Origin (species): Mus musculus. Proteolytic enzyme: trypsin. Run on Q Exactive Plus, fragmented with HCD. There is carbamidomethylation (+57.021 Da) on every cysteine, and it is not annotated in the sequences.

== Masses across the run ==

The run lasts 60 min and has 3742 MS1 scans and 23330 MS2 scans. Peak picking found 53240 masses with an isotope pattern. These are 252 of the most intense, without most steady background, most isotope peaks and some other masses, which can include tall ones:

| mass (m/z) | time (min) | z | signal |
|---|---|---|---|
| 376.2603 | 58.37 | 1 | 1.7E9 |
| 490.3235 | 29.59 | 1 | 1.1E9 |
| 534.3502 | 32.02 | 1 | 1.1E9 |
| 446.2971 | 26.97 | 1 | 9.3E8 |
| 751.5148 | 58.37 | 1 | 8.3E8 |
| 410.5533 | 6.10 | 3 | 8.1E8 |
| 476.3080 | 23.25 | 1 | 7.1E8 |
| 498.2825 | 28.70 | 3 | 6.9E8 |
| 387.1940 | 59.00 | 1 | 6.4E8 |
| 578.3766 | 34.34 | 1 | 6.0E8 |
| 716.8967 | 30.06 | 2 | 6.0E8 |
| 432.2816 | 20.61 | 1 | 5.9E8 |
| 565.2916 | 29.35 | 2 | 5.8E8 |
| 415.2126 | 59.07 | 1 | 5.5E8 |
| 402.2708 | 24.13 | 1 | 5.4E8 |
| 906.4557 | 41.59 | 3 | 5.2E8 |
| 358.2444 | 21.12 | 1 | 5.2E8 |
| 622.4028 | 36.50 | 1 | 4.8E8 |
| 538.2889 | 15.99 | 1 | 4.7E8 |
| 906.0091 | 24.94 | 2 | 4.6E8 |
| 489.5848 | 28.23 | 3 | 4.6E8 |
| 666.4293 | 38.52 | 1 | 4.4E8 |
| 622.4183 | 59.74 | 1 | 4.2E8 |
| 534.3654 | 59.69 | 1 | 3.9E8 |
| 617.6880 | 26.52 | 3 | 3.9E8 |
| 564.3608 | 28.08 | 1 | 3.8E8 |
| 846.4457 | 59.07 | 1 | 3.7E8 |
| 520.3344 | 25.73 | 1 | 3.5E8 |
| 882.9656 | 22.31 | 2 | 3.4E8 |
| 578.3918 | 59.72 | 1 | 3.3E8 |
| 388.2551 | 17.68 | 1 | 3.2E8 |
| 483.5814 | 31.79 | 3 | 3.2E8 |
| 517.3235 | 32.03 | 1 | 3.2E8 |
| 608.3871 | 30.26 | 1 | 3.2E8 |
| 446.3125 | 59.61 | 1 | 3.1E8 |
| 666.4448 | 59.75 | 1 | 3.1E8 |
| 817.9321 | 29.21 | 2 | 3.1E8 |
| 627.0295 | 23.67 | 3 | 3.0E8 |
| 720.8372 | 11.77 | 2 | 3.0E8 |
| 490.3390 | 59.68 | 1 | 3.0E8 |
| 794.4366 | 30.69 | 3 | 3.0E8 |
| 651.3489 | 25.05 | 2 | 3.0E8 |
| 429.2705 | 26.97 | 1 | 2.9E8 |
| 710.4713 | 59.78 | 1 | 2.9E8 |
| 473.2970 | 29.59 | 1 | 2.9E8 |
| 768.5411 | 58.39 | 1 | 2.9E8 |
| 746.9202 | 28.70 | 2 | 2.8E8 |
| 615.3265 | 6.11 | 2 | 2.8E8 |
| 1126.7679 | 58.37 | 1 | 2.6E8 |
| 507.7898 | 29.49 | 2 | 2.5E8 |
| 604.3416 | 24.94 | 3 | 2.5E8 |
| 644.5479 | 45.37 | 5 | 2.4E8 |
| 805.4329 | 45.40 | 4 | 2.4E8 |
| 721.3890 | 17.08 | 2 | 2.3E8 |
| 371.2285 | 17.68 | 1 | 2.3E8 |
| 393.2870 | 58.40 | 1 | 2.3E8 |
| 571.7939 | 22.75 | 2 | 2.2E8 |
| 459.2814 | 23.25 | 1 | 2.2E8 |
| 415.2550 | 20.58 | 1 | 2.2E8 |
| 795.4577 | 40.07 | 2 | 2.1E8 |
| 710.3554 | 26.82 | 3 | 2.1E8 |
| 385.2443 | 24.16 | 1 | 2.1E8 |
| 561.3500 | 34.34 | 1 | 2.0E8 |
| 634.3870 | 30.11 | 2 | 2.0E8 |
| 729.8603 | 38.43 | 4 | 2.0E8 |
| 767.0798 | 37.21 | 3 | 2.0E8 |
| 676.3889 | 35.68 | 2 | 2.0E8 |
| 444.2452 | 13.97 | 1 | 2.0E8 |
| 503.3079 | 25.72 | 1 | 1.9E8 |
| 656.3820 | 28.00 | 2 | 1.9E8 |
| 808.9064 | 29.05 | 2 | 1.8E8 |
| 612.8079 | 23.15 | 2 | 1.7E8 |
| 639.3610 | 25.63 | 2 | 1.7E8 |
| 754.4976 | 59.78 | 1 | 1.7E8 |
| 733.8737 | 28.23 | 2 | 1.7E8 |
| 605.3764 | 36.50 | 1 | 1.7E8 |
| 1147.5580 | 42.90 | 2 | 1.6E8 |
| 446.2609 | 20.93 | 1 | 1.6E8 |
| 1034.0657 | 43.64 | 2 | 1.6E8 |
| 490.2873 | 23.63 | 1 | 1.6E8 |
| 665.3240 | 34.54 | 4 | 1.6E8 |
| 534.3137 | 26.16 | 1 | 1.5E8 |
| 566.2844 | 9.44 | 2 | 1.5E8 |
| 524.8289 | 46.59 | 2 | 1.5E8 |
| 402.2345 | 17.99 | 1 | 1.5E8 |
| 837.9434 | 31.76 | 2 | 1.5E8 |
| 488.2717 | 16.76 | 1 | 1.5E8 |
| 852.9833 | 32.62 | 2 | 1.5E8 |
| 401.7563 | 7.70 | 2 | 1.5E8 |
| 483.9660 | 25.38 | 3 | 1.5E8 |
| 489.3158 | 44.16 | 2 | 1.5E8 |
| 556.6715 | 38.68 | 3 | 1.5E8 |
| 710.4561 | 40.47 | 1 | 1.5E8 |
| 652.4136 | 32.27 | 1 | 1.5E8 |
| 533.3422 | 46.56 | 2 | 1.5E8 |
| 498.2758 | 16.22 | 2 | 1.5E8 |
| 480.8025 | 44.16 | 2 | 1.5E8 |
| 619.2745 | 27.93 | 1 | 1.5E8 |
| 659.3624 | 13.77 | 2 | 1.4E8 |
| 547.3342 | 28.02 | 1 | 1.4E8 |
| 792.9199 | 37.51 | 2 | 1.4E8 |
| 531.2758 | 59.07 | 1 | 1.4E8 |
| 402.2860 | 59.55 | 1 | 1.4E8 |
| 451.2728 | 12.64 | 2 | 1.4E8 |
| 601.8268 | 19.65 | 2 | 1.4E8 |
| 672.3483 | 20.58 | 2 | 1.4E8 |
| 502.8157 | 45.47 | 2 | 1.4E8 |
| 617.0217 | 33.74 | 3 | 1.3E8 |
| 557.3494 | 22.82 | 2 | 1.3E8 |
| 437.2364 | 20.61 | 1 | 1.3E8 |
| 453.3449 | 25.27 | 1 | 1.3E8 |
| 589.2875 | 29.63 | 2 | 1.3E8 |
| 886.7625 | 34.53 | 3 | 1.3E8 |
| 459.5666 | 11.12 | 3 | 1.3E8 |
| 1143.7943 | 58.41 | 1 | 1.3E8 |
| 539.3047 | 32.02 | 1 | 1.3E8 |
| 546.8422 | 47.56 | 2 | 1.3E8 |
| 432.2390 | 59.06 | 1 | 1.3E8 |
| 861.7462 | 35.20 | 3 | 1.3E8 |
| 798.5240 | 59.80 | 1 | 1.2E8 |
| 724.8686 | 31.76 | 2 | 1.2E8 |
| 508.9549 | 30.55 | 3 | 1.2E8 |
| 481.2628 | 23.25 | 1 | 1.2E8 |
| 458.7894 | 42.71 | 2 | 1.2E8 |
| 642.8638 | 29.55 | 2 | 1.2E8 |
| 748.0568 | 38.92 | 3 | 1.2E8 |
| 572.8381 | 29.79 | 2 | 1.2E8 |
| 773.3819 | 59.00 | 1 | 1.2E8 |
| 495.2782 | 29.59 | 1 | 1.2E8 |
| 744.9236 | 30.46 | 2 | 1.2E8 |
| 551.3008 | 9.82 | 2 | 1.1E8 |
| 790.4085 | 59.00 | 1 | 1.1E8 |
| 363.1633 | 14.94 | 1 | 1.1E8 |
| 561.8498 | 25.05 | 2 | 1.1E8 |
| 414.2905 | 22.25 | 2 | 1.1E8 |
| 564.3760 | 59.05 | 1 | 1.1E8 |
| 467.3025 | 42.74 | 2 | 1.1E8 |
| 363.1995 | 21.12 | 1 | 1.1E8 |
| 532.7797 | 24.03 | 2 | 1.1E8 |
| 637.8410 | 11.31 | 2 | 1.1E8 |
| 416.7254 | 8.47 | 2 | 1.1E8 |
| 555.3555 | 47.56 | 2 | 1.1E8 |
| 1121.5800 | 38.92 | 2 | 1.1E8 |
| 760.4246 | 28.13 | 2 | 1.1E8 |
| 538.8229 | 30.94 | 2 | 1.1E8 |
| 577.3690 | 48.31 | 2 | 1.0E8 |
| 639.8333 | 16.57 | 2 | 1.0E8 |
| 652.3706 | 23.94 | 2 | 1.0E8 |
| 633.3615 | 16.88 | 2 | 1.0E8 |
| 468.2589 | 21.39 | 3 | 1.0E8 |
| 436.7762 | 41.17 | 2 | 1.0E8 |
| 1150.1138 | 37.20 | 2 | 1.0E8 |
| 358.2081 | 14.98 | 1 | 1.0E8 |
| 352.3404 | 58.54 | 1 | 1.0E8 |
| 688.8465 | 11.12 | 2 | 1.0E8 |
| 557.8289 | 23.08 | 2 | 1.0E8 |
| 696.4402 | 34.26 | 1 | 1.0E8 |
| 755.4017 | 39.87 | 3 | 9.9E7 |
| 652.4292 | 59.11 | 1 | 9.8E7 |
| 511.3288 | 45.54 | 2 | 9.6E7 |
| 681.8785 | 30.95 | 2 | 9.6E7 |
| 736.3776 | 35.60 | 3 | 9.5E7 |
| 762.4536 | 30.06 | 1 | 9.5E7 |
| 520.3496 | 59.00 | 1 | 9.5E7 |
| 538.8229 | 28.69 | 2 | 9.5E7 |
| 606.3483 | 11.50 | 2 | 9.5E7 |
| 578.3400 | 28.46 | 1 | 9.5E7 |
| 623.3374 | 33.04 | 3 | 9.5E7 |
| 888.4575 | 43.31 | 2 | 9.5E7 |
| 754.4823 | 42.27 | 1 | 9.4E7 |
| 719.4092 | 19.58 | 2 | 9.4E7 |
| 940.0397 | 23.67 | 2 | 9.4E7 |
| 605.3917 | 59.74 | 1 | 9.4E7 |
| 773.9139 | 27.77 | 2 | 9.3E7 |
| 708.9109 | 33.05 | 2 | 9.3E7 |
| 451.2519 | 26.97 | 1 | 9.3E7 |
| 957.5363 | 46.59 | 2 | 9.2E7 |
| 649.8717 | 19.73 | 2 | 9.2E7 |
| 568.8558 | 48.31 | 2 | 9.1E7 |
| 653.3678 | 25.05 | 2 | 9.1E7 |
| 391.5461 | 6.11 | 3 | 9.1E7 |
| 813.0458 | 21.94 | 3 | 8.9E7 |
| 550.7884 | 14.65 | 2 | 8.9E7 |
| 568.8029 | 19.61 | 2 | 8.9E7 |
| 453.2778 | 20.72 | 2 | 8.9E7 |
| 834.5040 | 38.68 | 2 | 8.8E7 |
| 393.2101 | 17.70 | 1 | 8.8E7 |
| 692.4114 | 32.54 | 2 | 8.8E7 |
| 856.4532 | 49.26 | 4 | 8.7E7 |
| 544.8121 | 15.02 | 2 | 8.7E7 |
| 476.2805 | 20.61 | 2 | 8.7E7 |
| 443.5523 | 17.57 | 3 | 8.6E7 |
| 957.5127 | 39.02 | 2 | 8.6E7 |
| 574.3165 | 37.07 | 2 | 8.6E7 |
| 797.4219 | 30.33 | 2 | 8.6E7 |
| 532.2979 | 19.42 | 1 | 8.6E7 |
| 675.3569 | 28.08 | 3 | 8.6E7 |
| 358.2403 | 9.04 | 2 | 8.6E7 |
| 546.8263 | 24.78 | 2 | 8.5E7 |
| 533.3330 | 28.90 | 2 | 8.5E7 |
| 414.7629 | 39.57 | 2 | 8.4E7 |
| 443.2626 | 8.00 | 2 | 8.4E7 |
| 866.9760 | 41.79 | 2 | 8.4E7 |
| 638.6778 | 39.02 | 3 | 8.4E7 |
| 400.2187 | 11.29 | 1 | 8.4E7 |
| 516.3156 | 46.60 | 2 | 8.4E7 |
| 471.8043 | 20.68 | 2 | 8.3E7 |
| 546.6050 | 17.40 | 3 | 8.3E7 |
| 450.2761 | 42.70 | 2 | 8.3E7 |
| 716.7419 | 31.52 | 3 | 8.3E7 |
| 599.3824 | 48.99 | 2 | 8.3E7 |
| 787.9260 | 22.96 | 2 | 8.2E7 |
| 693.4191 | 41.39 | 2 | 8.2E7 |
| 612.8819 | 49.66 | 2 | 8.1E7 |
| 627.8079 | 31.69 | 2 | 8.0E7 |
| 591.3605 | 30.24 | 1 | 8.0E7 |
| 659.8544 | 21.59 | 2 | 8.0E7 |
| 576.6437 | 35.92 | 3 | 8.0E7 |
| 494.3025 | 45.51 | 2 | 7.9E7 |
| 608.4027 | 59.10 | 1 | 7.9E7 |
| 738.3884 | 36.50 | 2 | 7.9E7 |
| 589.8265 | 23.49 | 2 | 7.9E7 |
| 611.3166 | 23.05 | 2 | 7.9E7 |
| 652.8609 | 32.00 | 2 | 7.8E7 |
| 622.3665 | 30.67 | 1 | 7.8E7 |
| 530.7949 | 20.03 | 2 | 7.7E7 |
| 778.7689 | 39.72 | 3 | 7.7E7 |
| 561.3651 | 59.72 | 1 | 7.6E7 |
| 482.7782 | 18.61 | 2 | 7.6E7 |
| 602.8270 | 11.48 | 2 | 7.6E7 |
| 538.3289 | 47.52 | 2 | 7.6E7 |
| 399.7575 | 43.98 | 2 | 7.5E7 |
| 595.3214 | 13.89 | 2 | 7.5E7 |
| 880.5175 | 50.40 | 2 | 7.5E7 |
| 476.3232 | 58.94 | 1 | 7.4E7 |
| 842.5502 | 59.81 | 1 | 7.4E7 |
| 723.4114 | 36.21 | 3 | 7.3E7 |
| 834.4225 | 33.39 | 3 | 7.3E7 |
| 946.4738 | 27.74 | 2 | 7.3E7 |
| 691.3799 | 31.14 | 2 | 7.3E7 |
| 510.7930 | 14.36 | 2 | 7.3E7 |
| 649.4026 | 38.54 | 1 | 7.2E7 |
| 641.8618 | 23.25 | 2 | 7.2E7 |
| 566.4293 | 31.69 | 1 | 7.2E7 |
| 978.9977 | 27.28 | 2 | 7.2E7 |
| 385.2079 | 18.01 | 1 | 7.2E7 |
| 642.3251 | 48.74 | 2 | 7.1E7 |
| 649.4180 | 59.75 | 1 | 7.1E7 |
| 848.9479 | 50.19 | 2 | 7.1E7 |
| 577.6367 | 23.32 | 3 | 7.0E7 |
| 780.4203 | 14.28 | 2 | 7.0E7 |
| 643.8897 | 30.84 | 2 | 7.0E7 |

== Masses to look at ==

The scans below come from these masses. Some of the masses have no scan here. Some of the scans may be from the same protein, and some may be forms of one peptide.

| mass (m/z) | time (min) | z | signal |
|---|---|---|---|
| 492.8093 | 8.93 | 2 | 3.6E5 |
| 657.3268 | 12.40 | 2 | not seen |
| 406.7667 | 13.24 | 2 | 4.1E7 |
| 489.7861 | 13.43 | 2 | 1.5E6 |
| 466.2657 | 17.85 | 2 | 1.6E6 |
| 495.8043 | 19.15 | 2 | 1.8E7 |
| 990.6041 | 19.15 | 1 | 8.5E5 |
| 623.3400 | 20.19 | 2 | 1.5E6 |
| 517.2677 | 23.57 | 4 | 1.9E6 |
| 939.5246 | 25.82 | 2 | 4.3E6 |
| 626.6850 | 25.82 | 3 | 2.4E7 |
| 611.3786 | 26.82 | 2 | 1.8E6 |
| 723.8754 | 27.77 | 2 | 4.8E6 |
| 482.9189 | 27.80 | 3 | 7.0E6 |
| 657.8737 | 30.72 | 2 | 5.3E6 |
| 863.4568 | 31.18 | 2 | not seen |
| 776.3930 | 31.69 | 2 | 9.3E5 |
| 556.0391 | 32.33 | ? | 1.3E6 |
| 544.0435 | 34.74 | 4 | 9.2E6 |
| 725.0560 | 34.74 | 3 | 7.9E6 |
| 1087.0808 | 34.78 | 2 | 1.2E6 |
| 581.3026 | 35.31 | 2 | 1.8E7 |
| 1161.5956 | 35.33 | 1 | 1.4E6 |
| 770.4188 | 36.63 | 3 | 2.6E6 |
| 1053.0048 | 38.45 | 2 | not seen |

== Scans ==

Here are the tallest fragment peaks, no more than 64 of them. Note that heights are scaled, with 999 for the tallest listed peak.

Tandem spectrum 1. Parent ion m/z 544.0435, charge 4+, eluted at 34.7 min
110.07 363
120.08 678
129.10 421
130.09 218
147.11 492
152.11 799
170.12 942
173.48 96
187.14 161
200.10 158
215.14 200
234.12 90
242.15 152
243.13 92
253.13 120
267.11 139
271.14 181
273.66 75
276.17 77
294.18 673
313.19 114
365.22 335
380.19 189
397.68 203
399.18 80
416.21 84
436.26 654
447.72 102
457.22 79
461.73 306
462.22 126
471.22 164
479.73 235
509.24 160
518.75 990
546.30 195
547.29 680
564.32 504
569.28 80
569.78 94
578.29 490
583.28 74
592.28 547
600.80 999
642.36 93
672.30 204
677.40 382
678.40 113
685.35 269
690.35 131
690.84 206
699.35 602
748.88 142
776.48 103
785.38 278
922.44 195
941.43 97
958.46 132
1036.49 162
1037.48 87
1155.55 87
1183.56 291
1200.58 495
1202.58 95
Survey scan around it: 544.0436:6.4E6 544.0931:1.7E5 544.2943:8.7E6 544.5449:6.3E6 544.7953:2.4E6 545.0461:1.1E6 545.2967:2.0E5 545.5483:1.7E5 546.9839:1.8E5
Assignment: LEHEYIHNFK(+86.04)VLQAAFK, 0.90
From: Microtubule-associated protein RP/EB family member 3 (Mapre3, Q6PER3)
Assignments: 147.11 is y1, 294.18 is y2, 365.22 is y3, 436.26 is y4, 564.32 is y5, 677.40 is y6, 243.13 is b2, 380.19 is b3, 509.24 is b4, 672.30 is b5, 785.38 is b6, 922.44 is b7, 461.73 is b7^2, 1036.49 is b8, 518.75 is b8^2, 1183.56 is b9, 592.28 is b9^2, 699.35 is b10^2, 748.88 is b11^2, 129.10 is y1-H2O, 130.09 is y1-NH3, 276.17 is y2-H2O, 547.29 is y5-NH3, 690.35 is b10-H2O^2, 690.84 is b10-NH3^2, 215.14 is a2, 200.10 is int(QA), 242.15 is int(LQ), 267.11 is int(EH), 271.14 is int(QAA), 313.19 is int(LQA), 399.18 is int(HNF), 110.07 is immonium H, 120.08 is immonium F

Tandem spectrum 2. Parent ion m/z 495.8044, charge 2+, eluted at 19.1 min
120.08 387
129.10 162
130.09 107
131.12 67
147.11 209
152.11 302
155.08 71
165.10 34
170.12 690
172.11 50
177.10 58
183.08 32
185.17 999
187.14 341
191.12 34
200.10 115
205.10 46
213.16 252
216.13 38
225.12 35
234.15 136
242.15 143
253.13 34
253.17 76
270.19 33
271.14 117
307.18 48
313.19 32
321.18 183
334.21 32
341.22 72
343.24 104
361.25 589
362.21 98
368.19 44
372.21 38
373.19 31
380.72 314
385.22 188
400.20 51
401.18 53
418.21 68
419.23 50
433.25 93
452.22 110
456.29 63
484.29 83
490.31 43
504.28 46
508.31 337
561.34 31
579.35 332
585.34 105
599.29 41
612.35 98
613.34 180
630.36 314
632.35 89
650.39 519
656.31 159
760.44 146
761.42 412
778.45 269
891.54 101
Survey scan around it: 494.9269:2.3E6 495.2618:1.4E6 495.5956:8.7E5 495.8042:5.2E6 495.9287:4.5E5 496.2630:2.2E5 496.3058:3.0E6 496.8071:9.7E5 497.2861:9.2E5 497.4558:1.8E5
Assignment: VLQAAFK(+86.04)K, 0.90
From: Microtubule-associated protein RP/EB family member 3 (Mapre3, Q6PER3)
Assignments: 147.11 is y1, 361.25 is y2, 508.31 is y3, 579.35 is y4, 650.39 is y5, 778.45 is y6, 891.54 is y7, 213.16 is b2, 341.22 is b3, 630.36 is b6, 129.10 is y1-H2O, 130.09 is y1-NH3, 343.24 is y2-H2O, 490.31 is y3-H2O, 561.34 is y4-H2O, 761.42 is y6-NH3, 612.35 is b6-H2O, 613.34 is b6-NH3, 185.17 is a2, 172.11 is int(QA-CO), 200.10 is int(QA), 242.15 is int(LQ), 271.14 is int(QAA), 313.19 is int(LQA), 418.21 is int(QAAF), 433.25 is int(AFK(+86.04)), 504.28 is int(AAFK(+86.04)), 120.08 is immonium F

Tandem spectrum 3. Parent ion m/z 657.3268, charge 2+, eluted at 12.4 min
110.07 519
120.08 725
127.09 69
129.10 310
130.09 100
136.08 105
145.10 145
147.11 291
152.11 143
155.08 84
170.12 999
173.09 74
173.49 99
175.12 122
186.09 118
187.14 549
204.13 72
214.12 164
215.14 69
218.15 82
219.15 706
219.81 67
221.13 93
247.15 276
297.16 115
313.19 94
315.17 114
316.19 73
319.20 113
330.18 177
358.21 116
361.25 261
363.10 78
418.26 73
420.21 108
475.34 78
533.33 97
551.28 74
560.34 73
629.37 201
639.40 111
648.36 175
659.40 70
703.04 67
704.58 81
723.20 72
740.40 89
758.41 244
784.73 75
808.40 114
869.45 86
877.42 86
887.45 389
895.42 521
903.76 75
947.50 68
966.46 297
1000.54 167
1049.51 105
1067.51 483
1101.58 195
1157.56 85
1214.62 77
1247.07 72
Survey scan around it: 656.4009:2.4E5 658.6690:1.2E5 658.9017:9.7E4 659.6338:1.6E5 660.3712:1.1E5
Assignment: VFTASCDK(+86.04)TAK, 0.90
From: mRNA export factor (Rae1, Q8C570)
Assignments: 147.11 is y1, 218.15 is y2, 319.20 is y3, 533.33 is y4, 648.36 is y5, 808.40 is y6, 895.42 is y7, 966.46 is y8, 1067.51 is y9, 247.15 is b2, 129.10 is y1-H2O, 130.09 is y1-NH3, 877.42 is y7-H2O, 1049.51 is y9-H2O, 330.18 is b3-H2O, 219.15 is a2, 363.10 is int(SCD), 120.08 is immonium F

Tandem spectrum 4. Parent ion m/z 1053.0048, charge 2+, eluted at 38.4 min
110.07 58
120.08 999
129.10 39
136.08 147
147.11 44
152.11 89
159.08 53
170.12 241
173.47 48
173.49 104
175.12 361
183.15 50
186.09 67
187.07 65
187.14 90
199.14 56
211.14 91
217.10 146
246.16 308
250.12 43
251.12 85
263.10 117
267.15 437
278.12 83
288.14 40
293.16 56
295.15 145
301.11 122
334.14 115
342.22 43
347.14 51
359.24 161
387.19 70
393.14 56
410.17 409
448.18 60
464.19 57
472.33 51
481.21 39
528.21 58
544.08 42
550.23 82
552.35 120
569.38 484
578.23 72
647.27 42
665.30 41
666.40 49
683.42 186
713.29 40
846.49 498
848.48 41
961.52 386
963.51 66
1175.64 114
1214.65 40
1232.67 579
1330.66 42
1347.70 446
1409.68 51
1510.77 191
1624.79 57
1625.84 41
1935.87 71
Assignment: FFDANYDGK(+86.04)DYNPLLAR, 0.90
From: Microtubule-associated protein RP/EB family member 3 (Mapre3, Q6PER3)
Assignments: 175.12 is y1, 246.16 is y2, 359.24 is y3, 472.33 is y4, 569.38 is y5, 683.42 is y6, 846.49 is y7, 961.52 is y8, 1175.64 is y9, 1232.67 is y10, 1347.70 is y11, 1510.77 is y12, 1624.79 is y13, 295.15 is b2, 410.17 is b3, 481.21 is b4, 342.22 is y3-NH3, 552.35 is y5-NH3, 666.40 is y6-NH3, 1214.65 is y10-H2O, 1330.66 is y11-NH3, 578.23 is b5-NH3, 267.15 is a2, 159.08 is int(DA-CO), 183.15 is int(PL-CO), 186.09 is int(AN), 187.07 is int(DA), 211.14 is int(PL), 250.12 is int(NY-CO), 263.10 is int(FD), 278.12 is int(NY), 301.11 is int(DAN), 334.14 is int(FDA), 387.19 is int(DGK(+86.04)), 448.18 is int(FDAN), 120.08 is immonium F, 136.08 is immonium Y

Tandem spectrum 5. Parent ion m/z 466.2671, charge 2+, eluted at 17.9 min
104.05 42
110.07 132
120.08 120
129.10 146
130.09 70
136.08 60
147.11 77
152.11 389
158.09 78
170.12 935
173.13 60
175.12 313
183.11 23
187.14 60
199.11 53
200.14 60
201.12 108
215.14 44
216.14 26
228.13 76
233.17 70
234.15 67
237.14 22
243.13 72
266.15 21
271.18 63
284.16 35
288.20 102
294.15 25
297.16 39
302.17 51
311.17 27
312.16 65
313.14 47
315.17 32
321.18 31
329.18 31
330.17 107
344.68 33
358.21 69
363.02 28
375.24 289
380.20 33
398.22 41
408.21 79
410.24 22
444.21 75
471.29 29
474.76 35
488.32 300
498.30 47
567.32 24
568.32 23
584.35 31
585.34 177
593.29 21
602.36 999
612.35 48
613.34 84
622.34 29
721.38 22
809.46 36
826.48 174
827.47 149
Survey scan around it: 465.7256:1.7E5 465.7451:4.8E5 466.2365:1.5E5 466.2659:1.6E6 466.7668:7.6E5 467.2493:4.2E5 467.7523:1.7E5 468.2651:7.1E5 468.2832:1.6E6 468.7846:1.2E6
Assignment: DK(+86.04)NLSLR, 0.90
From: Cadherin-2 (Cdh2, P15116)
Assignments: 175.12 is y1, 288.20 is y2, 375.24 is y3, 488.32 is y4, 602.36 is y5, 330.17 is b2, 444.21 is b3, 158.09 is y1-NH3, 271.18 is y2-NH3, 358.21 is y3-NH3, 471.29 is y4-NH3, 584.35 is y5-H2O, 585.34 is y5-NH3, 312.16 is b2-H2O, 313.14 is b2-NH3, 302.17 is a2, 173.13 is int(LS-CO), 183.11 is int(LS-H2O), 200.14 is int(NL-CO), 201.12 is int(LS), 228.13 is int(NL), 297.16 is int(NLS-H2O), 315.17 is int(NLS), 329.18 is int(K(+86.04)N)

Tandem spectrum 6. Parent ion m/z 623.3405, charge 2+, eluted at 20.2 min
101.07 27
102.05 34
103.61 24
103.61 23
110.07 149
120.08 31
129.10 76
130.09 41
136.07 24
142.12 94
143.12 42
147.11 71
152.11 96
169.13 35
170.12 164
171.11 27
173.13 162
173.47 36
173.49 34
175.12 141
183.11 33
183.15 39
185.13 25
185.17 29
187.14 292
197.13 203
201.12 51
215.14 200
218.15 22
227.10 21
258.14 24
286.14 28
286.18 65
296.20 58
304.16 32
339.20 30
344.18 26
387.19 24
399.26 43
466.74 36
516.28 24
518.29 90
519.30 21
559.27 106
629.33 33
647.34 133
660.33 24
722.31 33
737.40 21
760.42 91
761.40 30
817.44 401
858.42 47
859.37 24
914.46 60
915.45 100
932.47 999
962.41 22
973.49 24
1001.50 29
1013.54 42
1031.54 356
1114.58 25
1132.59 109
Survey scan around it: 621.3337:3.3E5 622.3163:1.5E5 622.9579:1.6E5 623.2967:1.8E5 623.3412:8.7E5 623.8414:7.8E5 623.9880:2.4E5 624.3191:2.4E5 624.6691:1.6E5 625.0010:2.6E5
Assignment: LTVDGLEK(+86.04)ER, 0.90
From: Microtubule-associated protein RP/EB family member 3 (Mapre3, Q6PER3)
Assignments: 175.12 is y1, 304.16 is y2, 518.29 is y3, 647.34 is y4, 760.42 is y5, 817.44 is y6, 932.47 is y7, 466.74 is y7^2, 1031.54 is y8, 516.28 is y8^2, 1132.59 is y9, 215.14 is b2, 629.33 is y4-H2O, 914.46 is y7-H2O, 915.45 is y7-NH3, 1013.54 is y8-H2O, 1114.58 is y9-H2O, 197.13 is b2-H2O, 296.20 is b3-H2O, 187.14 is a2, 143.12 is int(GL-CO), 171.11 is int(GL), 173.13 is int(TV-CO), 183.11 is int(TV-H2O), 201.12 is int(TV), 286.14 is int(DGL), 344.18 is int(EK(+86.04)), 102.05 is immonium E

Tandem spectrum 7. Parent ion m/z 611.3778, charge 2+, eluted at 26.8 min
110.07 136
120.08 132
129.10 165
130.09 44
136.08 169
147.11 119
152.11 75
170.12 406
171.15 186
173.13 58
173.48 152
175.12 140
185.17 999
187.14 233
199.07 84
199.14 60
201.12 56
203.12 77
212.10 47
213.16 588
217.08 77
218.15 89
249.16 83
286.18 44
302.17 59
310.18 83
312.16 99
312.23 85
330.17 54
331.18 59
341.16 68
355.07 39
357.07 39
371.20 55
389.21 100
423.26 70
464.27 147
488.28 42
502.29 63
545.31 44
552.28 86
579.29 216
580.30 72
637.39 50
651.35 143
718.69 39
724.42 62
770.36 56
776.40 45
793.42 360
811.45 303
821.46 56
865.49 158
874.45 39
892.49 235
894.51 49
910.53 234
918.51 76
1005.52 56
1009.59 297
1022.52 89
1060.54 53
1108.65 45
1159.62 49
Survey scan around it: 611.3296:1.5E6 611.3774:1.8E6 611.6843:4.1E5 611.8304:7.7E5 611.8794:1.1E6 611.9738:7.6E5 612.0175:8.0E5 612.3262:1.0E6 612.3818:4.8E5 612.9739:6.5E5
Assignment: IVVVSSK(+86.04)LYK, 0.90
From: Retinol dehydrogenase 14 (Rdh14, Q9ERI6)
Assignments: 147.11 is y1, 310.18 is y2, 423.26 is y3, 637.39 is y4, 724.42 is y5, 811.45 is y6, 910.53 is y7, 1009.59 is y8, 1108.65 is y9, 213.16 is b2, 312.23 is b3, 129.10 is y1-H2O, 130.09 is y1-NH3, 185.17 is a2, 136.08 is immonium Y

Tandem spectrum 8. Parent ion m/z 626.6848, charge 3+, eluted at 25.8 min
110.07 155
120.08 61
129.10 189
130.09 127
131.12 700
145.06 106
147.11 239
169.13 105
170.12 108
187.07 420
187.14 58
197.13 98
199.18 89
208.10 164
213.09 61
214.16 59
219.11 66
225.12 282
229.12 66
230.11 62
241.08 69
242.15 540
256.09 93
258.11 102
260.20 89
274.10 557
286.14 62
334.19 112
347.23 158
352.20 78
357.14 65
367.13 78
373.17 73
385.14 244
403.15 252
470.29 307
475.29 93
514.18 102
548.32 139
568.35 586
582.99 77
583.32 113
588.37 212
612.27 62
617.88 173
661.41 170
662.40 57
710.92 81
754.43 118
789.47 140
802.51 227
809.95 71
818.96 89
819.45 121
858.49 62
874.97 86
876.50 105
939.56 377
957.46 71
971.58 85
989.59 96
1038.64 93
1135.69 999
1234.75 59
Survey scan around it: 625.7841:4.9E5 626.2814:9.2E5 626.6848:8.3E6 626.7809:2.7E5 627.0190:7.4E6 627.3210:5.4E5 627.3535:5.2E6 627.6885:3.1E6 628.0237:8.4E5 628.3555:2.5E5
Assignment: LQESGEVPVHK(+86.04)LQSLK, 0.90
From: Protein lin-7 homolog A (Lin7a, Q8JZS0)
Assignments: 147.11 is y1, 260.20 is y2, 347.23 is y3, 475.29 is y4, 588.37 is y5, 802.51 is y6, 939.56 is y7, 470.29 is y7^2, 1038.64 is y8, 1135.69 is y9, 568.35 is y9^2, 1234.75 is y10, 617.88 is y10^2, 710.92 is y12^2, 754.43 is y13^2, 818.96 is y14^2, 242.15 is b2, 129.10 is y1-H2O, 130.09 is y1-NH3, 809.95 is y14-H2O^2, 225.12 is b2-NH3, 214.16 is a2, 145.06 is int(SG), 169.13 is int(VP-CO), 187.07 is int(GE), 197.13 is int(VP), 229.12 is int(EV), 230.11 is int(QE-CO), 256.09 is int(ESG-H2O), 258.11 is int(QE), 274.10 is int(ESG), 286.14 is int(GEV), 334.19 is int(PVH), 352.20 is int(HK(+86.04)), 373.17 is int(SGEV), 403.15 is int(ESGE), 548.32 is int(PVHK(+86.04)), 661.41 is int(PVHK(+86.04)L), 789.47 is int(PVHK(+86.04)LQ), 110.07 is immonium H

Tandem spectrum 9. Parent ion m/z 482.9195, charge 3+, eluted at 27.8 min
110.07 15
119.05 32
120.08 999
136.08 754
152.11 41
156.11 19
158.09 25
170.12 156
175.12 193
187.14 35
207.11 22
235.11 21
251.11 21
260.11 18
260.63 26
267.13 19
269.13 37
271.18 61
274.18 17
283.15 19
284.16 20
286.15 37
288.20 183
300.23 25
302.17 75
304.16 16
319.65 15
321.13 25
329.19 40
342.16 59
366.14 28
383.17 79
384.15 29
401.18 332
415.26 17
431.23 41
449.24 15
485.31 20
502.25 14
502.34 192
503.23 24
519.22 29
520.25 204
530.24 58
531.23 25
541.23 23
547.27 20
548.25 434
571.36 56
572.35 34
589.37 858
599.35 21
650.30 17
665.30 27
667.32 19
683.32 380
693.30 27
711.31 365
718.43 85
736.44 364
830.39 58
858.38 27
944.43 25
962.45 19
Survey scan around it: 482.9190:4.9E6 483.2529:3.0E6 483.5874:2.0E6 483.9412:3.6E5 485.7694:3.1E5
Assignment: ERDFYFSK(+86.04)LR, 0.90
From: Microtubule-associated protein RP/EB family member 3 (Mapre3, Q6PER3)
Assignments: 175.12 is y1, 288.20 is y2, 502.34 is y3, 589.37 is y4, 736.44 is y5, 286.15 is b2, 401.18 is b3, 548.25 is b4, 711.31 is b5, 858.38 is b6, 158.09 is y1-NH3, 271.18 is y2-NH3, 485.31 is y3-NH3, 571.36 is y4-H2O, 718.43 is y5-H2O, 269.13 is b2-NH3, 383.17 is b3-H2O, 384.15 is b3-NH3, 530.24 is b4-H2O, 531.23 is b4-NH3, 693.30 is b5-H2O, 520.25 is a4, 683.32 is a5, 830.39 is a6, 207.11 is int(FS-CO), 235.11 is int(FS), 274.18 is int(SK(+86.04)-CO), 284.16 is int(SK(+86.04)-H2O), 302.17 is int(SK(+86.04)), 415.26 is int(SK(+86.04)L), 431.23 is int(FSK(+86.04)-H2O), 449.24 is int(FSK(+86.04)), 120.08 is immonium F, 136.08 is immonium Y

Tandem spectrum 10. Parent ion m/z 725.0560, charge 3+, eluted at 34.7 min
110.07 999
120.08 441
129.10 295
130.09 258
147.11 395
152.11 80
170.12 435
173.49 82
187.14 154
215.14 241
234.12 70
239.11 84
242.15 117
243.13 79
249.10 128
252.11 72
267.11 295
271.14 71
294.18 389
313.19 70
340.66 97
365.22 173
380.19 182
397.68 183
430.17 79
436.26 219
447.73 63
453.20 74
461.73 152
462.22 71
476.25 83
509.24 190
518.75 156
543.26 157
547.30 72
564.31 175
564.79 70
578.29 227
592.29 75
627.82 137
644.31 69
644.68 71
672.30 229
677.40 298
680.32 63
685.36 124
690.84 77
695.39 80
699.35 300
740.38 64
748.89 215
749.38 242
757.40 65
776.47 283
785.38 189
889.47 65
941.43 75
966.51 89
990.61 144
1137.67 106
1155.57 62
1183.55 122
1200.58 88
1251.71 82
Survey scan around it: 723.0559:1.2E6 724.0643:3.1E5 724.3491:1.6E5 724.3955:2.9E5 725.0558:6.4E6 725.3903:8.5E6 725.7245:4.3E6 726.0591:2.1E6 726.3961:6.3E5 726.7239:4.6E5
The same neutral mass as scan 1, at another charge and at about the same time. The peaks in common include that scan's b10^2, b11^2, y1, y2, y3, y4, y5 and y6.
Assignment: LEHEYIHNFK(+86.04)VLQAAFK, 0.90
From: Microtubule-associated protein RP/EB family member 3 (Mapre3, Q6PER3)
Assignments: 147.11 is y1, 294.18 is y2, 365.22 is y3, 436.26 is y4, 564.31 is y5, 677.40 is y6, 776.47 is y7, 990.61 is y8, 1137.67 is y9, 1251.71 is y10, 243.13 is b2, 380.19 is b3, 509.24 is b4, 672.30 is b5, 785.38 is b6, 461.73 is b7^2, 518.75 is b8^2, 1183.55 is b9, 592.29 is b9^2, 699.35 is b10^2, 748.89 is b11^2, 129.10 is y1-H2O, 130.09 is y1-NH3, 547.30 is y5-NH3, 690.84 is b10-NH3^2, 740.38 is b11-NH3^2, 215.14 is a2, 239.11 is int(EH-CO), 242.15 is int(LQ), 249.10 is int(EH-H2O), 252.11 is int(HN), 267.11 is int(EH), 271.14 is int(QAA), 313.19 is int(LQA), 430.17 is int(HEY), 476.25 is int(NFK(+86.04)), 543.26 is int(HEYI), 110.07 is immonium H, 120.08 is immonium F, 749.38 is b11^2+i

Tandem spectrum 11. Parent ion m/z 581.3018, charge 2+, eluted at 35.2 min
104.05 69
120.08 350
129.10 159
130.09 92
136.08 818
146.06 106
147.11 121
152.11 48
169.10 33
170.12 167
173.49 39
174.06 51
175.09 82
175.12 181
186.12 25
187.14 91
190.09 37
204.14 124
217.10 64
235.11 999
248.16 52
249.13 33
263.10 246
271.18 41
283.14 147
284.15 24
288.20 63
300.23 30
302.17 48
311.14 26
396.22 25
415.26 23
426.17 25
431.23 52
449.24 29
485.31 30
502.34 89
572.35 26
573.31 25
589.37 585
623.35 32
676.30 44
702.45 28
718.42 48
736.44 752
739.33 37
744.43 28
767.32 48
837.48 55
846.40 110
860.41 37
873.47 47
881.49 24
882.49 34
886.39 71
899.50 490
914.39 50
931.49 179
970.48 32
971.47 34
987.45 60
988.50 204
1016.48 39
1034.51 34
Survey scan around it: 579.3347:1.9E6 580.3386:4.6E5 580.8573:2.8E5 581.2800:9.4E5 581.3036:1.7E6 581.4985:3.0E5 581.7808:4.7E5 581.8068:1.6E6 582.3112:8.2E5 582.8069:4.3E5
Relative to scan 9, the neutral mass is about 285.15 Da lighter. Shared peaks include scan 9's y1, y2, y3, y4 and y5. Shifted by that mass: scan 9's b4 to 263.10 (b2 here), b5 to 426.17 (b3 here).
Assignment: DFYFSK(+86.04)LR, 0.90
From: Microtubule-associated protein RP/EB family member 3 (Mapre3, Q6PER3)
Assignments: 175.12 is y1, 288.20 is y2, 502.34 is y3, 589.37 is y4, 736.44 is y5, 899.50 is y6, 263.10 is b2, 426.17 is b3, 271.18 is y2-NH3, 485.31 is y3-NH3, 572.35 is y4-NH3, 718.42 is y5-H2O, 881.49 is y6-H2O, 235.11 is a2, 283.14 is int(FY-CO), 302.17 is int(SK(+86.04)), 311.14 is int(FY), 415.26 is int(SK(+86.04)L), 431.23 is int(FSK(+86.04)-H2O), 449.24 is int(FSK(+86.04)), 120.08 is immonium F, 136.08 is immonium Y

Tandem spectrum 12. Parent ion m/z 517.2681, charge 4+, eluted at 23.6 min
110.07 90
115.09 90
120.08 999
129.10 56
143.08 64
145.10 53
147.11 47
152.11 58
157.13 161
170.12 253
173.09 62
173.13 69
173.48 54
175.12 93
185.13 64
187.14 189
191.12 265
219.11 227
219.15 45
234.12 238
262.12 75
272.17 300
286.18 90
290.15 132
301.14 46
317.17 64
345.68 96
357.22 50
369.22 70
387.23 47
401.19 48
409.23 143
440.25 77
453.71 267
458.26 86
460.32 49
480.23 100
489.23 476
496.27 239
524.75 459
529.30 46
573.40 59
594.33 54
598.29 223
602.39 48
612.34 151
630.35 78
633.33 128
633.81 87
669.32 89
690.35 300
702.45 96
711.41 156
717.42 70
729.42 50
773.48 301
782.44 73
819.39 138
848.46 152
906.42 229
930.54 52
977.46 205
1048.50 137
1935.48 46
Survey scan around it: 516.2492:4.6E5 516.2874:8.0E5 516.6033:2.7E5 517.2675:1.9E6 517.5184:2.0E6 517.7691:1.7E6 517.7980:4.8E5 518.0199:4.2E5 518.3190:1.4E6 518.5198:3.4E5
Assignment: ATAK(+86.04)ATVAAFAASEGHSHPR, 0.85; none of these, 0.15
From: Protein lin-7 homolog A (Lin7a, Q8JZS0) (or a close relative)
Assignments: 175.12 is y1, 272.17 is y2, 409.23 is y3, 496.27 is y4, 633.33 is y5, 317.17 is y5^2, 690.35 is y6, 345.68 is y6^2, 819.39 is y7, 906.42 is y8, 453.71 is y8^2, 977.46 is y9, 489.23 is y9^2, 1048.50 is y10, 524.75 is y10^2, 598.29 is y11^2, 633.81 is y12^2, 669.32 is y13^2, 173.09 is b2, 458.26 is b4, 529.30 is b5, 630.35 is b6, 729.42 is b7, 401.19 is y7-H2O^2, 480.23 is y9-H2O^2, 440.25 is b4-H2O, 612.34 is b6-H2O, 711.41 is b7-H2O, 782.44 is b8-H2O, 145.10 is a2, 115.09 is int(AA-CO), 143.08 is int(AA), 191.12 is int(AF-CO), 219.11 is int(AF), 286.18 is int(AK(+86.04)), 290.15 is int(AAF), 357.22 is int(AK(+86.04)A), 369.22 is int(TAK(+86.04)-H2O), 387.23 is int(TAK(+86.04)), 110.07 is immonium H, 120.08 is immonium F

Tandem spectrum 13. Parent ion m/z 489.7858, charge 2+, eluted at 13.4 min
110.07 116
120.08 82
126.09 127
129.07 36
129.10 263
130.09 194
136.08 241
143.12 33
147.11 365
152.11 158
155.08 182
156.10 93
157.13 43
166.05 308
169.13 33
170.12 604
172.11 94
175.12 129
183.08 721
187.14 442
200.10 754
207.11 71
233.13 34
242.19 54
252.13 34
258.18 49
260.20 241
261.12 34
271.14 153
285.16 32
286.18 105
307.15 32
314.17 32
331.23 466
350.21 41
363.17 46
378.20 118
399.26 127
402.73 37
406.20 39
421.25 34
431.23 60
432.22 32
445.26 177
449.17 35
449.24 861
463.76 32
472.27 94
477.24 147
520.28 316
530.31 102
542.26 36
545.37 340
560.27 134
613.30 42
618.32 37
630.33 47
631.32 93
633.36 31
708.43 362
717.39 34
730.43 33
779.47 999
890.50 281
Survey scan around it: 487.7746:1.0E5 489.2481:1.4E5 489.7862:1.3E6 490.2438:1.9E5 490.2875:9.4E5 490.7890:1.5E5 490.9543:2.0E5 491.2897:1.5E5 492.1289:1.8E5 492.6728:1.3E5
Assignment: AQAYK(+86.04)ALK, 0.90
From: Mitochondrial import receptor subunit TOM34 (Tomm34, Q9CYG7)
Assignments: 147.11 is y1, 260.20 is y2, 331.23 is y3, 545.37 is y4, 708.43 is y5, 779.47 is y6, 200.10 is b2, 271.14 is b3, 129.10 is y1-H2O, 130.09 is y1-NH3, 242.19 is y2-H2O, 890.50 is y7-NH3, 183.08 is b2-NH3, 630.33 is b5-H2O, 631.32 is b5-NH3, 172.11 is a2, 258.18 is int(K(+86.04)A-CO), 286.18 is int(K(+86.04)A), 350.21 is int(YK(+86.04)-CO), 378.20 is int(YK(+86.04)), 399.26 is int(K(+86.04)AL), 449.24 is int(AYK(+86.04)), 520.28 is int(AYK(+86.04)A), 136.08 is immonium Y

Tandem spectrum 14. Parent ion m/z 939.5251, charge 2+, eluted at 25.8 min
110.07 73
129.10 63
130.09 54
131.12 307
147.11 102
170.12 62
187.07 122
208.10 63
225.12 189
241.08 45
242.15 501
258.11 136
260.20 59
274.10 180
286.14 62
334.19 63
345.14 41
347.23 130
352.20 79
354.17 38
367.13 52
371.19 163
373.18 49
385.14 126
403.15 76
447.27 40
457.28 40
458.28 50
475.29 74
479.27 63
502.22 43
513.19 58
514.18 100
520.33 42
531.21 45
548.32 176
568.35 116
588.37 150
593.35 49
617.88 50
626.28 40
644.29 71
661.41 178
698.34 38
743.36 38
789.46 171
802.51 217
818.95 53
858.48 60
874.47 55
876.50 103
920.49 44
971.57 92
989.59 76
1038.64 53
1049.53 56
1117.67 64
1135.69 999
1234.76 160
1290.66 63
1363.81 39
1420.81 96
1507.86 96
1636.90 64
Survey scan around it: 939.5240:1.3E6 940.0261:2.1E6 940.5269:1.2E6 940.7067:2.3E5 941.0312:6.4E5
Same neutral mass as scan 8, at another charge and at about the same time. The peaks in common include that scan's y5, y6, y8, y9, y9^2, y10, y10^2 and y14^2.
Assignment: LQESGEVPVHK(+86.04)LQSLK, 0.90
From: Protein lin-7 homolog A (Lin7a, Q8JZS0)
Assignments: 147.11 is y1, 260.20 is y2, 347.23 is y3, 475.29 is y4, 588.37 is y5, 802.51 is y6, 1038.64 is y8, 1135.69 is y9, 568.35 is y9^2, 1234.76 is y10, 617.88 is y10^2, 1363.81 is y11, 1420.81 is y12, 1507.86 is y13, 1636.90 is y14, 818.95 is y14^2, 242.15 is b2, 371.19 is b3, 644.29 is b6, 743.36 is b7, 1290.66 is b11, 129.10 is y1-H2O, 130.09 is y1-NH3, 457.28 is y4-H2O, 1117.67 is y9-H2O, 874.47 is y15-NH3^2, 225.12 is b2-NH3, 354.17 is b3-NH3, 626.28 is b6-H2O, 187.07 is int(GE), 258.11 is int(QE), 274.10 is int(ESG), 286.14 is int(GEV), 334.19 is int(PVH), 345.14 is int(QES), 352.20 is int(HK(+86.04)), 373.18 is int(SGEV), 403.15 is int(ESGE), 548.32 is int(PVHK(+86.04)), 593.35 is int(HK(+86.04)LQ), 661.41 is int(PVHK(+86.04)L), 789.46 is int(PVHK(+86.04)LQ), 110.07 is immonium H

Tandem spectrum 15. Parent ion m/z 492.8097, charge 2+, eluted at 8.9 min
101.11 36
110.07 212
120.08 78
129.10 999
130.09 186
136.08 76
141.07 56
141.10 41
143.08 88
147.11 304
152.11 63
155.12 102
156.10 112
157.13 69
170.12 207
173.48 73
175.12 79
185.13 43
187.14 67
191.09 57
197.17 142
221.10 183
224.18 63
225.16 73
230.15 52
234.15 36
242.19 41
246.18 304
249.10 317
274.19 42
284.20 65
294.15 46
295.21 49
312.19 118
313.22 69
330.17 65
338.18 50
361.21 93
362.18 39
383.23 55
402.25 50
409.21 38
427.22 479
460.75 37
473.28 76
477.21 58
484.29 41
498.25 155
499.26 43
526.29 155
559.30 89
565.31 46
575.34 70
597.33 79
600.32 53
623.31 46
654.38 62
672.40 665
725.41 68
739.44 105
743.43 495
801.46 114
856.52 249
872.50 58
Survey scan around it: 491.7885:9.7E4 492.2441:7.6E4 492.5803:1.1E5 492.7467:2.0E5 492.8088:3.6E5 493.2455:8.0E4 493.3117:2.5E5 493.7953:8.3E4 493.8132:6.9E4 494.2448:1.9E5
Assignment: KLAPK(+86.04)DVK, 0.90
From: Beta-centractin (Actr1b, Q8R5C5) (or a close relative)
Assignments: 147.11 is y1, 246.18 is y2, 361.21 is y3, 575.34 is y4, 672.40 is y5, 743.43 is y6, 856.52 is y7, 242.19 is b2, 313.22 is b3, 739.44 is b6, 129.10 is y1-H2O, 130.09 is y1-NH3, 654.38 is y5-H2O, 224.18 is b2-H2O, 225.16 is b2-NH3, 295.21 is b3-H2O, 101.11 is a1, 484.29 is prec-NH3^2, 383.23 is int(APK(+86.04)), 427.22 is int(PK(+86.04)D), 526.29 is int(PK(+86.04)DV)

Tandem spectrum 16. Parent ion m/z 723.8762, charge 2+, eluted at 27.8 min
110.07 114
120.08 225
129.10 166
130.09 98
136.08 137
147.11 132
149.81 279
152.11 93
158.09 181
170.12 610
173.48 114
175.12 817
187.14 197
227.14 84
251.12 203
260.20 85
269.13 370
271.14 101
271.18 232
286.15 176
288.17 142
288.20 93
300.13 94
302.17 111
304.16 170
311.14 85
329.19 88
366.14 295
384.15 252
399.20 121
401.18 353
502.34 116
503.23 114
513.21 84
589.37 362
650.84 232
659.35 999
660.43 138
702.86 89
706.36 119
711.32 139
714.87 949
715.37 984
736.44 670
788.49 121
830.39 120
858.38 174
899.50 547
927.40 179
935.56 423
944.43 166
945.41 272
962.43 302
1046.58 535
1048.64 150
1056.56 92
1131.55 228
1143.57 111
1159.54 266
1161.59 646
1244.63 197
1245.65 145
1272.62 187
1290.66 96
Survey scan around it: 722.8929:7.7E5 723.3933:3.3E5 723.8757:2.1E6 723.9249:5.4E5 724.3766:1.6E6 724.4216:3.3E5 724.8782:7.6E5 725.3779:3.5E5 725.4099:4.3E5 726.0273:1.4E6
Same neutral mass as scan 9, at another charge and at about the same time. Recurring here: scan 9's b3, b5, b6, y1, y2, y3, y4 and y5.
Assignment: ERDFYFSK(+86.04)LR, 0.90
From: Microtubule-associated protein RP/EB family member 3 (Mapre3, Q6PER3)
Assignments: 175.12 is y1, 288.20 is y2, 502.34 is y3, 589.37 is y4, 736.44 is y5, 899.50 is y6, 1046.58 is y7, 1161.59 is y8, 659.35 is y9^2, 286.15 is b2, 401.18 is b3, 711.32 is b5, 858.38 is b6, 945.41 is b7, 1159.54 is b8, 1272.62 is b9, 158.09 is y1-NH3, 271.18 is y2-NH3, 1143.57 is y8-H2O, 650.84 is y9-NH3^2, 269.13 is b2-NH3, 384.15 is b3-NH3, 927.40 is b7-H2O, 830.39 is a6, 1131.55 is a8, 714.87 is prec-H2O^2, 715.37 is prec-NH3^2, 302.17 is int(SK(+86.04)), 120.08 is immonium F, 136.08 is immonium Y

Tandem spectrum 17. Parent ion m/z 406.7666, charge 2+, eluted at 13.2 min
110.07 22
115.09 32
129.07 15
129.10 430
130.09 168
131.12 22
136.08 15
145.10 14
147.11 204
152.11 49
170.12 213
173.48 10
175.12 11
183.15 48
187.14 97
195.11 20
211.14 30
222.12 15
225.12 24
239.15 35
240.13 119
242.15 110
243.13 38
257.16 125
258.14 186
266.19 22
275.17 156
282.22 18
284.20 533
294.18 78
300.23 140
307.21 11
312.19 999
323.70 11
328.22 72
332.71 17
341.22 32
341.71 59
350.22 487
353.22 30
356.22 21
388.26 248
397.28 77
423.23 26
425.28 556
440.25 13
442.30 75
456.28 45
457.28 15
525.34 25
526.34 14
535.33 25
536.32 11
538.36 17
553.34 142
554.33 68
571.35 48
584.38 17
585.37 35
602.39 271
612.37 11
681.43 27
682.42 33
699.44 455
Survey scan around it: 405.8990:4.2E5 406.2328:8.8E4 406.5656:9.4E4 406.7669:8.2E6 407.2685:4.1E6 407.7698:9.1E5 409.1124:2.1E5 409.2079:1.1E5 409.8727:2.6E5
Assignment: K(+86.04)LPAGIK, 0.25; LK(+86.04)PAGIK, 0.25; IPVKDLK, 0.15; ITIQIPK, 0.10; none of these, 0.25
From: Cholesterol transporter ABCA5 (Abca5, Q8K448), if the peptide is right
Assignments, taking the likeliest candidate: 147.11 is y1, 388.26 is y4, 328.22 is b2, 425.28 is b3, 553.34 is b5, 129.10 is y1-H2O, 130.09 is y1-NH3, 535.33 is b5-H2O, 187.14 is a1, 300.23 is a2, 397.28 is a3, 525.34 is a5, 242.15 is int(AGI)

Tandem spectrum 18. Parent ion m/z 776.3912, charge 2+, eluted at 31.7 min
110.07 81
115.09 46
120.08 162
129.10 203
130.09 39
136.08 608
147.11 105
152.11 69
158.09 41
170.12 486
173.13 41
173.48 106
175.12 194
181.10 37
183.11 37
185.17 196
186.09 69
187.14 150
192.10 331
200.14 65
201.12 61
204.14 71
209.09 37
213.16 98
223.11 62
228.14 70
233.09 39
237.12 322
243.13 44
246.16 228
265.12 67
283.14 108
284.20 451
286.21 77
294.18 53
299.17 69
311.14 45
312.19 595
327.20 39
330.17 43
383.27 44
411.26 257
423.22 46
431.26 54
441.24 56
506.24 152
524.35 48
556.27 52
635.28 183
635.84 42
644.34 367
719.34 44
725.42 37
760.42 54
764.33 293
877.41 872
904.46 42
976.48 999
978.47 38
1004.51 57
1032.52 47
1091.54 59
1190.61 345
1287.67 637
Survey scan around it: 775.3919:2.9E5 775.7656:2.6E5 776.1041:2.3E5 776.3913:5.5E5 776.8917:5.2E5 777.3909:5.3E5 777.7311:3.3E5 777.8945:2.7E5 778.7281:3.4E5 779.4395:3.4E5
Assignment: YTPK(+86.04)VLEEMEAR, 0.90
From: Protein lin-7 homolog A (Lin7a, Q8JZS0)
Assignments: 175.12 is y1, 246.16 is y2, 506.24 is y4, 635.28 is y5, 764.33 is y6, 877.41 is y7, 976.48 is y8, 1190.61 is y9, 1287.67 is y10, 644.34 is y10^2, 265.12 is b2, 158.09 is y1-NH3, 237.12 is a2, 185.17 is int(VL-CO), 213.16 is int(VL), 243.13 is int(LE), 284.20 is int(PK(+86.04)-CO), 312.19 is int(PK(+86.04)), 411.26 is int(PK(+86.04)V), 524.35 is int(PK(+86.04)VL), 136.08 is immonium Y

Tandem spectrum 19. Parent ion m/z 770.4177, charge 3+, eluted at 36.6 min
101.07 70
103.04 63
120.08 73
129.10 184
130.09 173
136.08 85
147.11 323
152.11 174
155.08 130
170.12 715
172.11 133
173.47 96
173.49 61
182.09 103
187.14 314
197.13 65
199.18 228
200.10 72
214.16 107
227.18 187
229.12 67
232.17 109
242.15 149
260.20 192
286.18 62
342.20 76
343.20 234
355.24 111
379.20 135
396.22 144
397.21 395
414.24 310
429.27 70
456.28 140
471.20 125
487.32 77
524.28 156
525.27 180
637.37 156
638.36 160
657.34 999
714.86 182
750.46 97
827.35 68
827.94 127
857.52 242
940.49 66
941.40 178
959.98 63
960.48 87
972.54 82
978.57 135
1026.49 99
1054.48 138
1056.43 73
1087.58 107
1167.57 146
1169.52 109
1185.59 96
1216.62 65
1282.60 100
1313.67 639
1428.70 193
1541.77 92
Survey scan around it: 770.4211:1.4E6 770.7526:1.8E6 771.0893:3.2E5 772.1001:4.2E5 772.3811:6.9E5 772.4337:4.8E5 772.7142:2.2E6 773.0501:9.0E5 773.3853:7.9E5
Assignment: QAK(+86.04)QLLIDPEDDVRDNILK, 0.90
From: Cadherin-2 (Cdh2, P15116)
Assignments: 147.11 is y1, 260.20 is y2, 187.14 is y3^2, 487.32 is y4, 857.52 is y7, 429.27 is y7^2, 972.54 is y8, 1087.58 is y9, 1216.62 is y10, 1313.67 is y11, 657.34 is y11^2, 1428.70 is y12, 714.86 is y12^2, 1541.77 is y13, 827.94 is y14^2, 200.10 is b2, 414.24 is b3, 129.10 is y1-H2O, 130.09 is y1-NH3, 182.09 is b2-H2O, 396.22 is b3-H2O, 397.21 is b3-NH3, 524.28 is b4-H2O, 525.27 is b4-NH3, 637.37 is b5-H2O, 638.36 is b5-NH3, 750.46 is b6-H2O, 978.57 is b8-H2O, 959.98 is b16-H2O^2, 960.48 is b16-NH3^2, 101.07 is a1, 172.11 is a2, 199.18 is int(LL-CO), 214.16 is int(QL-CO), 227.18 is int(LL), 229.12 is int(ID), 242.15 is int(QL), 286.18 is int(AK(+86.04)), 342.20 is int(LID), 343.20 is int(K(+86.04)Q), 355.24 is int(QLL), 456.28 is int(K(+86.04)QL)

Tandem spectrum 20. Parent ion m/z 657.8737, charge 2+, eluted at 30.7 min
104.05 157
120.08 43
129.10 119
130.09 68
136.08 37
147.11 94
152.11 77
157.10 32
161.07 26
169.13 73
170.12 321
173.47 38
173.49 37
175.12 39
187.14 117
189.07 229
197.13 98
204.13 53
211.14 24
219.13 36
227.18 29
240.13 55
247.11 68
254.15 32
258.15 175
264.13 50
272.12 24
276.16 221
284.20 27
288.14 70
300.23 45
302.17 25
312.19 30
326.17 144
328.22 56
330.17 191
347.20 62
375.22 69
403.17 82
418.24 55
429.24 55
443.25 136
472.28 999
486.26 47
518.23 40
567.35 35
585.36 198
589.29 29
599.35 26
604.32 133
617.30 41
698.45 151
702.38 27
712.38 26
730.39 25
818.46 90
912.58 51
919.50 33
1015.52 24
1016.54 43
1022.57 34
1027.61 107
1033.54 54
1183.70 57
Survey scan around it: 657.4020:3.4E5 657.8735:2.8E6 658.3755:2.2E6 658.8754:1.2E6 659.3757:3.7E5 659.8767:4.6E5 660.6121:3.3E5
Assignment: MGVDK(+86.04)IIPVEK, 0.90
From: Microtubule-associated protein RP/EB family member 3 (Mapre3, Q6PER3)
Assignments: 147.11 is y1, 276.16 is y2, 375.22 is y3, 472.28 is y4, 585.36 is y5, 698.45 is y6, 912.58 is y7, 1027.61 is y8, 1183.70 is y10, 189.07 is b2, 288.14 is b3, 403.17 is b4, 617.30 is b5, 730.39 is b6, 129.10 is y1-H2O, 130.09 is y1-NH3, 258.15 is y2-H2O, 567.35 is y5-H2O, 1022.57 is b9-NH3, 161.07 is a2, 702.38 is a6, 157.10 is int(GV), 169.13 is int(PV-CO), 197.13 is int(PV), 211.14 is int(IP), 227.18 is int(II), 272.12 is int(GVD), 300.23 is int(K(+86.04)I-CO), 302.17 is int(DK(+86.04)-CO), 326.17 is int(PVE), 328.22 is int(K(+86.04)I), 330.17 is int(DK(+86.04)), 443.25 is int(DK(+86.04)I), 486.26 is int(GVDK(+86.04)), 104.05 is immonium M

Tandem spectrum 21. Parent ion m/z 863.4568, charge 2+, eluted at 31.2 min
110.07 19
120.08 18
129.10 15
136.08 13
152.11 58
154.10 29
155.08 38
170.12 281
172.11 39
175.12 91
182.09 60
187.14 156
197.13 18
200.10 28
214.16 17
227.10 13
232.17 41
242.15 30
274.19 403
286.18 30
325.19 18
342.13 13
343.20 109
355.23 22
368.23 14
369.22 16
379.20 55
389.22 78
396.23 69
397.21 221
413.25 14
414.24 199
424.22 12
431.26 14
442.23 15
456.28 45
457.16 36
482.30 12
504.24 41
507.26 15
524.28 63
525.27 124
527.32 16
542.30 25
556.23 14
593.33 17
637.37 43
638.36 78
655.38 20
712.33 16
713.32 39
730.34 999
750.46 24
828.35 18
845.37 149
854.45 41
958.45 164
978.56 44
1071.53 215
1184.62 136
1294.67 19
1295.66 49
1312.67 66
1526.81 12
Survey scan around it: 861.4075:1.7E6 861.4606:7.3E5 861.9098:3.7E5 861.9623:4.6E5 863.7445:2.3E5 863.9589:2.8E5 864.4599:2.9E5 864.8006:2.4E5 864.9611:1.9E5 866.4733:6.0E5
Relative to scan 19, the neutral mass is about 583.33 Da lighter. Shared peaks include scan 19's b2 and b3. Moved by the same mass: that scan's y7 to 274.19 (y2 here), y8 to 389.22 (y3 here), y9 to 504.24 (y4 here), y11 to 730.34 (y6 here), y12 to 845.37 (y7 here).
Assignment: QAK(+86.04)QLLIDPEDDVR, 0.90
From: Cadherin-2 (Cdh2, P15116)
Assignments: 175.12 is y1, 274.19 is y2, 389.22 is y3, 504.24 is y4, 730.34 is y6, 845.37 is y7, 958.45 is y8, 1071.53 is y9, 1184.62 is y10, 1312.67 is y11, 1526.81 is y12, 200.10 is b2, 414.24 is b3, 542.30 is b4, 655.38 is b5, 712.33 is y6-H2O, 713.32 is y6-NH3, 828.35 is y7-NH3, 1294.67 is y11-H2O, 1295.66 is y11-NH3, 182.09 is b2-H2O, 396.23 is b3-H2O, 397.21 is b3-NH3, 524.28 is b4-H2O, 525.27 is b4-NH3, 637.37 is b5-H2O, 638.36 is b5-NH3, 750.46 is b6-H2O, 978.56 is b8-H2O, 172.11 is a2, 854.45 is prec-H2O^2, 214.16 is int(QL-CO), 227.10 is int(PE), 242.15 is int(QL), 286.18 is int(AK(+86.04)), 342.13 is int(DPE), 343.20 is int(K(+86.04)Q), 355.23 is int(QLL), 456.28 is int(K(+86.04)QL), 457.16 is int(DPED), 527.32 is int(AK(+86.04)QL), 556.23 is int(PEDDV)

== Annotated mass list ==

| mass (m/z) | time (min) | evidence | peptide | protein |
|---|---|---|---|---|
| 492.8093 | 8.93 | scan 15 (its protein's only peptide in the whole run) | KLAPK(+86.04)DVK | Actr1b (or a close relative) (rests on one peptide) |
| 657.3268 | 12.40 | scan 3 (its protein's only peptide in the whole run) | VFTASCDK(+86.04)TAK | Rae1 (rests on one peptide) |
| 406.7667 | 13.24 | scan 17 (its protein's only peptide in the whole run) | K(+86.04)LPAGIK (only a guess) | Abca5, if the peptide is right (rests on one peptide) |
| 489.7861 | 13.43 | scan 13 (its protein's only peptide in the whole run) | AQAYK(+86.04)ALK | Tomm34 (rests on one peptide) |
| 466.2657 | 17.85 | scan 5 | DK(+86.04)NLSLR | Cdh2 |
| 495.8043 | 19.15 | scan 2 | VLQAAFK(+86.04)K | Mapre3 |
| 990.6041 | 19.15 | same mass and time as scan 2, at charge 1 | VLQAAFK(+86.04)K | Mapre3 |
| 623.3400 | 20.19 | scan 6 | LTVDGLEK(+86.04)ER | Mapre3 |
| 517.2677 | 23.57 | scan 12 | ATAK(+86.04)ATVAAFAASEGHSHPR | Lin7a (or a close relative) |
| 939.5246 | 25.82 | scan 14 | LQESGEVPVHK(+86.04)LQSLK | Lin7a |
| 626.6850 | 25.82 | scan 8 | LQESGEVPVHK(+86.04)LQSLK | Lin7a |
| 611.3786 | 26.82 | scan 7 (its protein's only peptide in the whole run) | IVVVSSK(+86.04)LYK | Rdh14 (rests on one peptide) |
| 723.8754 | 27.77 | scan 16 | ERDFYFSK(+86.04)LR | Mapre3 |
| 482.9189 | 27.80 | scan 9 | ERDFYFSK(+86.04)LR | Mapre3 |
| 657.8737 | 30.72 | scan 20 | MGVDK(+86.04)IIPVEK | Mapre3 |
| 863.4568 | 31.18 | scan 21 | QAK(+86.04)QLLIDPEDDVR | Cdh2 |
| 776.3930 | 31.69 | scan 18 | YTPK(+86.04)VLEEMEAR | Lin7a |
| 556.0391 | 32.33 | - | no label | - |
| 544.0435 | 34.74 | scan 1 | LEHEYIHNFK(+86.04)VLQAAFK | Mapre3 |
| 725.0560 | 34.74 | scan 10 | LEHEYIHNFK(+86.04)VLQAAFK | Mapre3 |
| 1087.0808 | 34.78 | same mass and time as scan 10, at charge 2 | LEHEYIHNFK(+86.04)VLQAAFK | Mapre3 |
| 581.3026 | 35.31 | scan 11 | DFYFSK(+86.04)LR | Mapre3 |
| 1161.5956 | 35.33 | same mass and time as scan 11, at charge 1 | DFYFSK(+86.04)LR | Mapre3 |
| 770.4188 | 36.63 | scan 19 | QAK(+86.04)QLLIDPEDDVRDNILK | Cdh2 |
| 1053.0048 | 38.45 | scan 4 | FFDANYDGK(+86.04)DYNPLLAR | Mapre3 |

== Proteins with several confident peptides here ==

- Scans 1, 2, 4, 6, 9, 10, 11, 16 and 20: 7 peptides of Microtubule-associated protein RP/EB family member 3 (Mapre3, Q6PER3). These scans cover residues 67-95, 114-130 and 214-231 of its 281 residues.
- Scans 5, 19 and 21: 3 peptides of Cadherin-2 (Cdh2, P15116). These scans cover residues 188-194 and 754-772 of its 906 residues.
- Scans 8, 12, 14 and 18: 3 peptides of Protein lin-7 homolog A (Lin7a, Q8JZS0). These scans cover residues 39-54, 88-107 and 188-199 of its 233 residues. 1 of the peptides could also come from a close relative.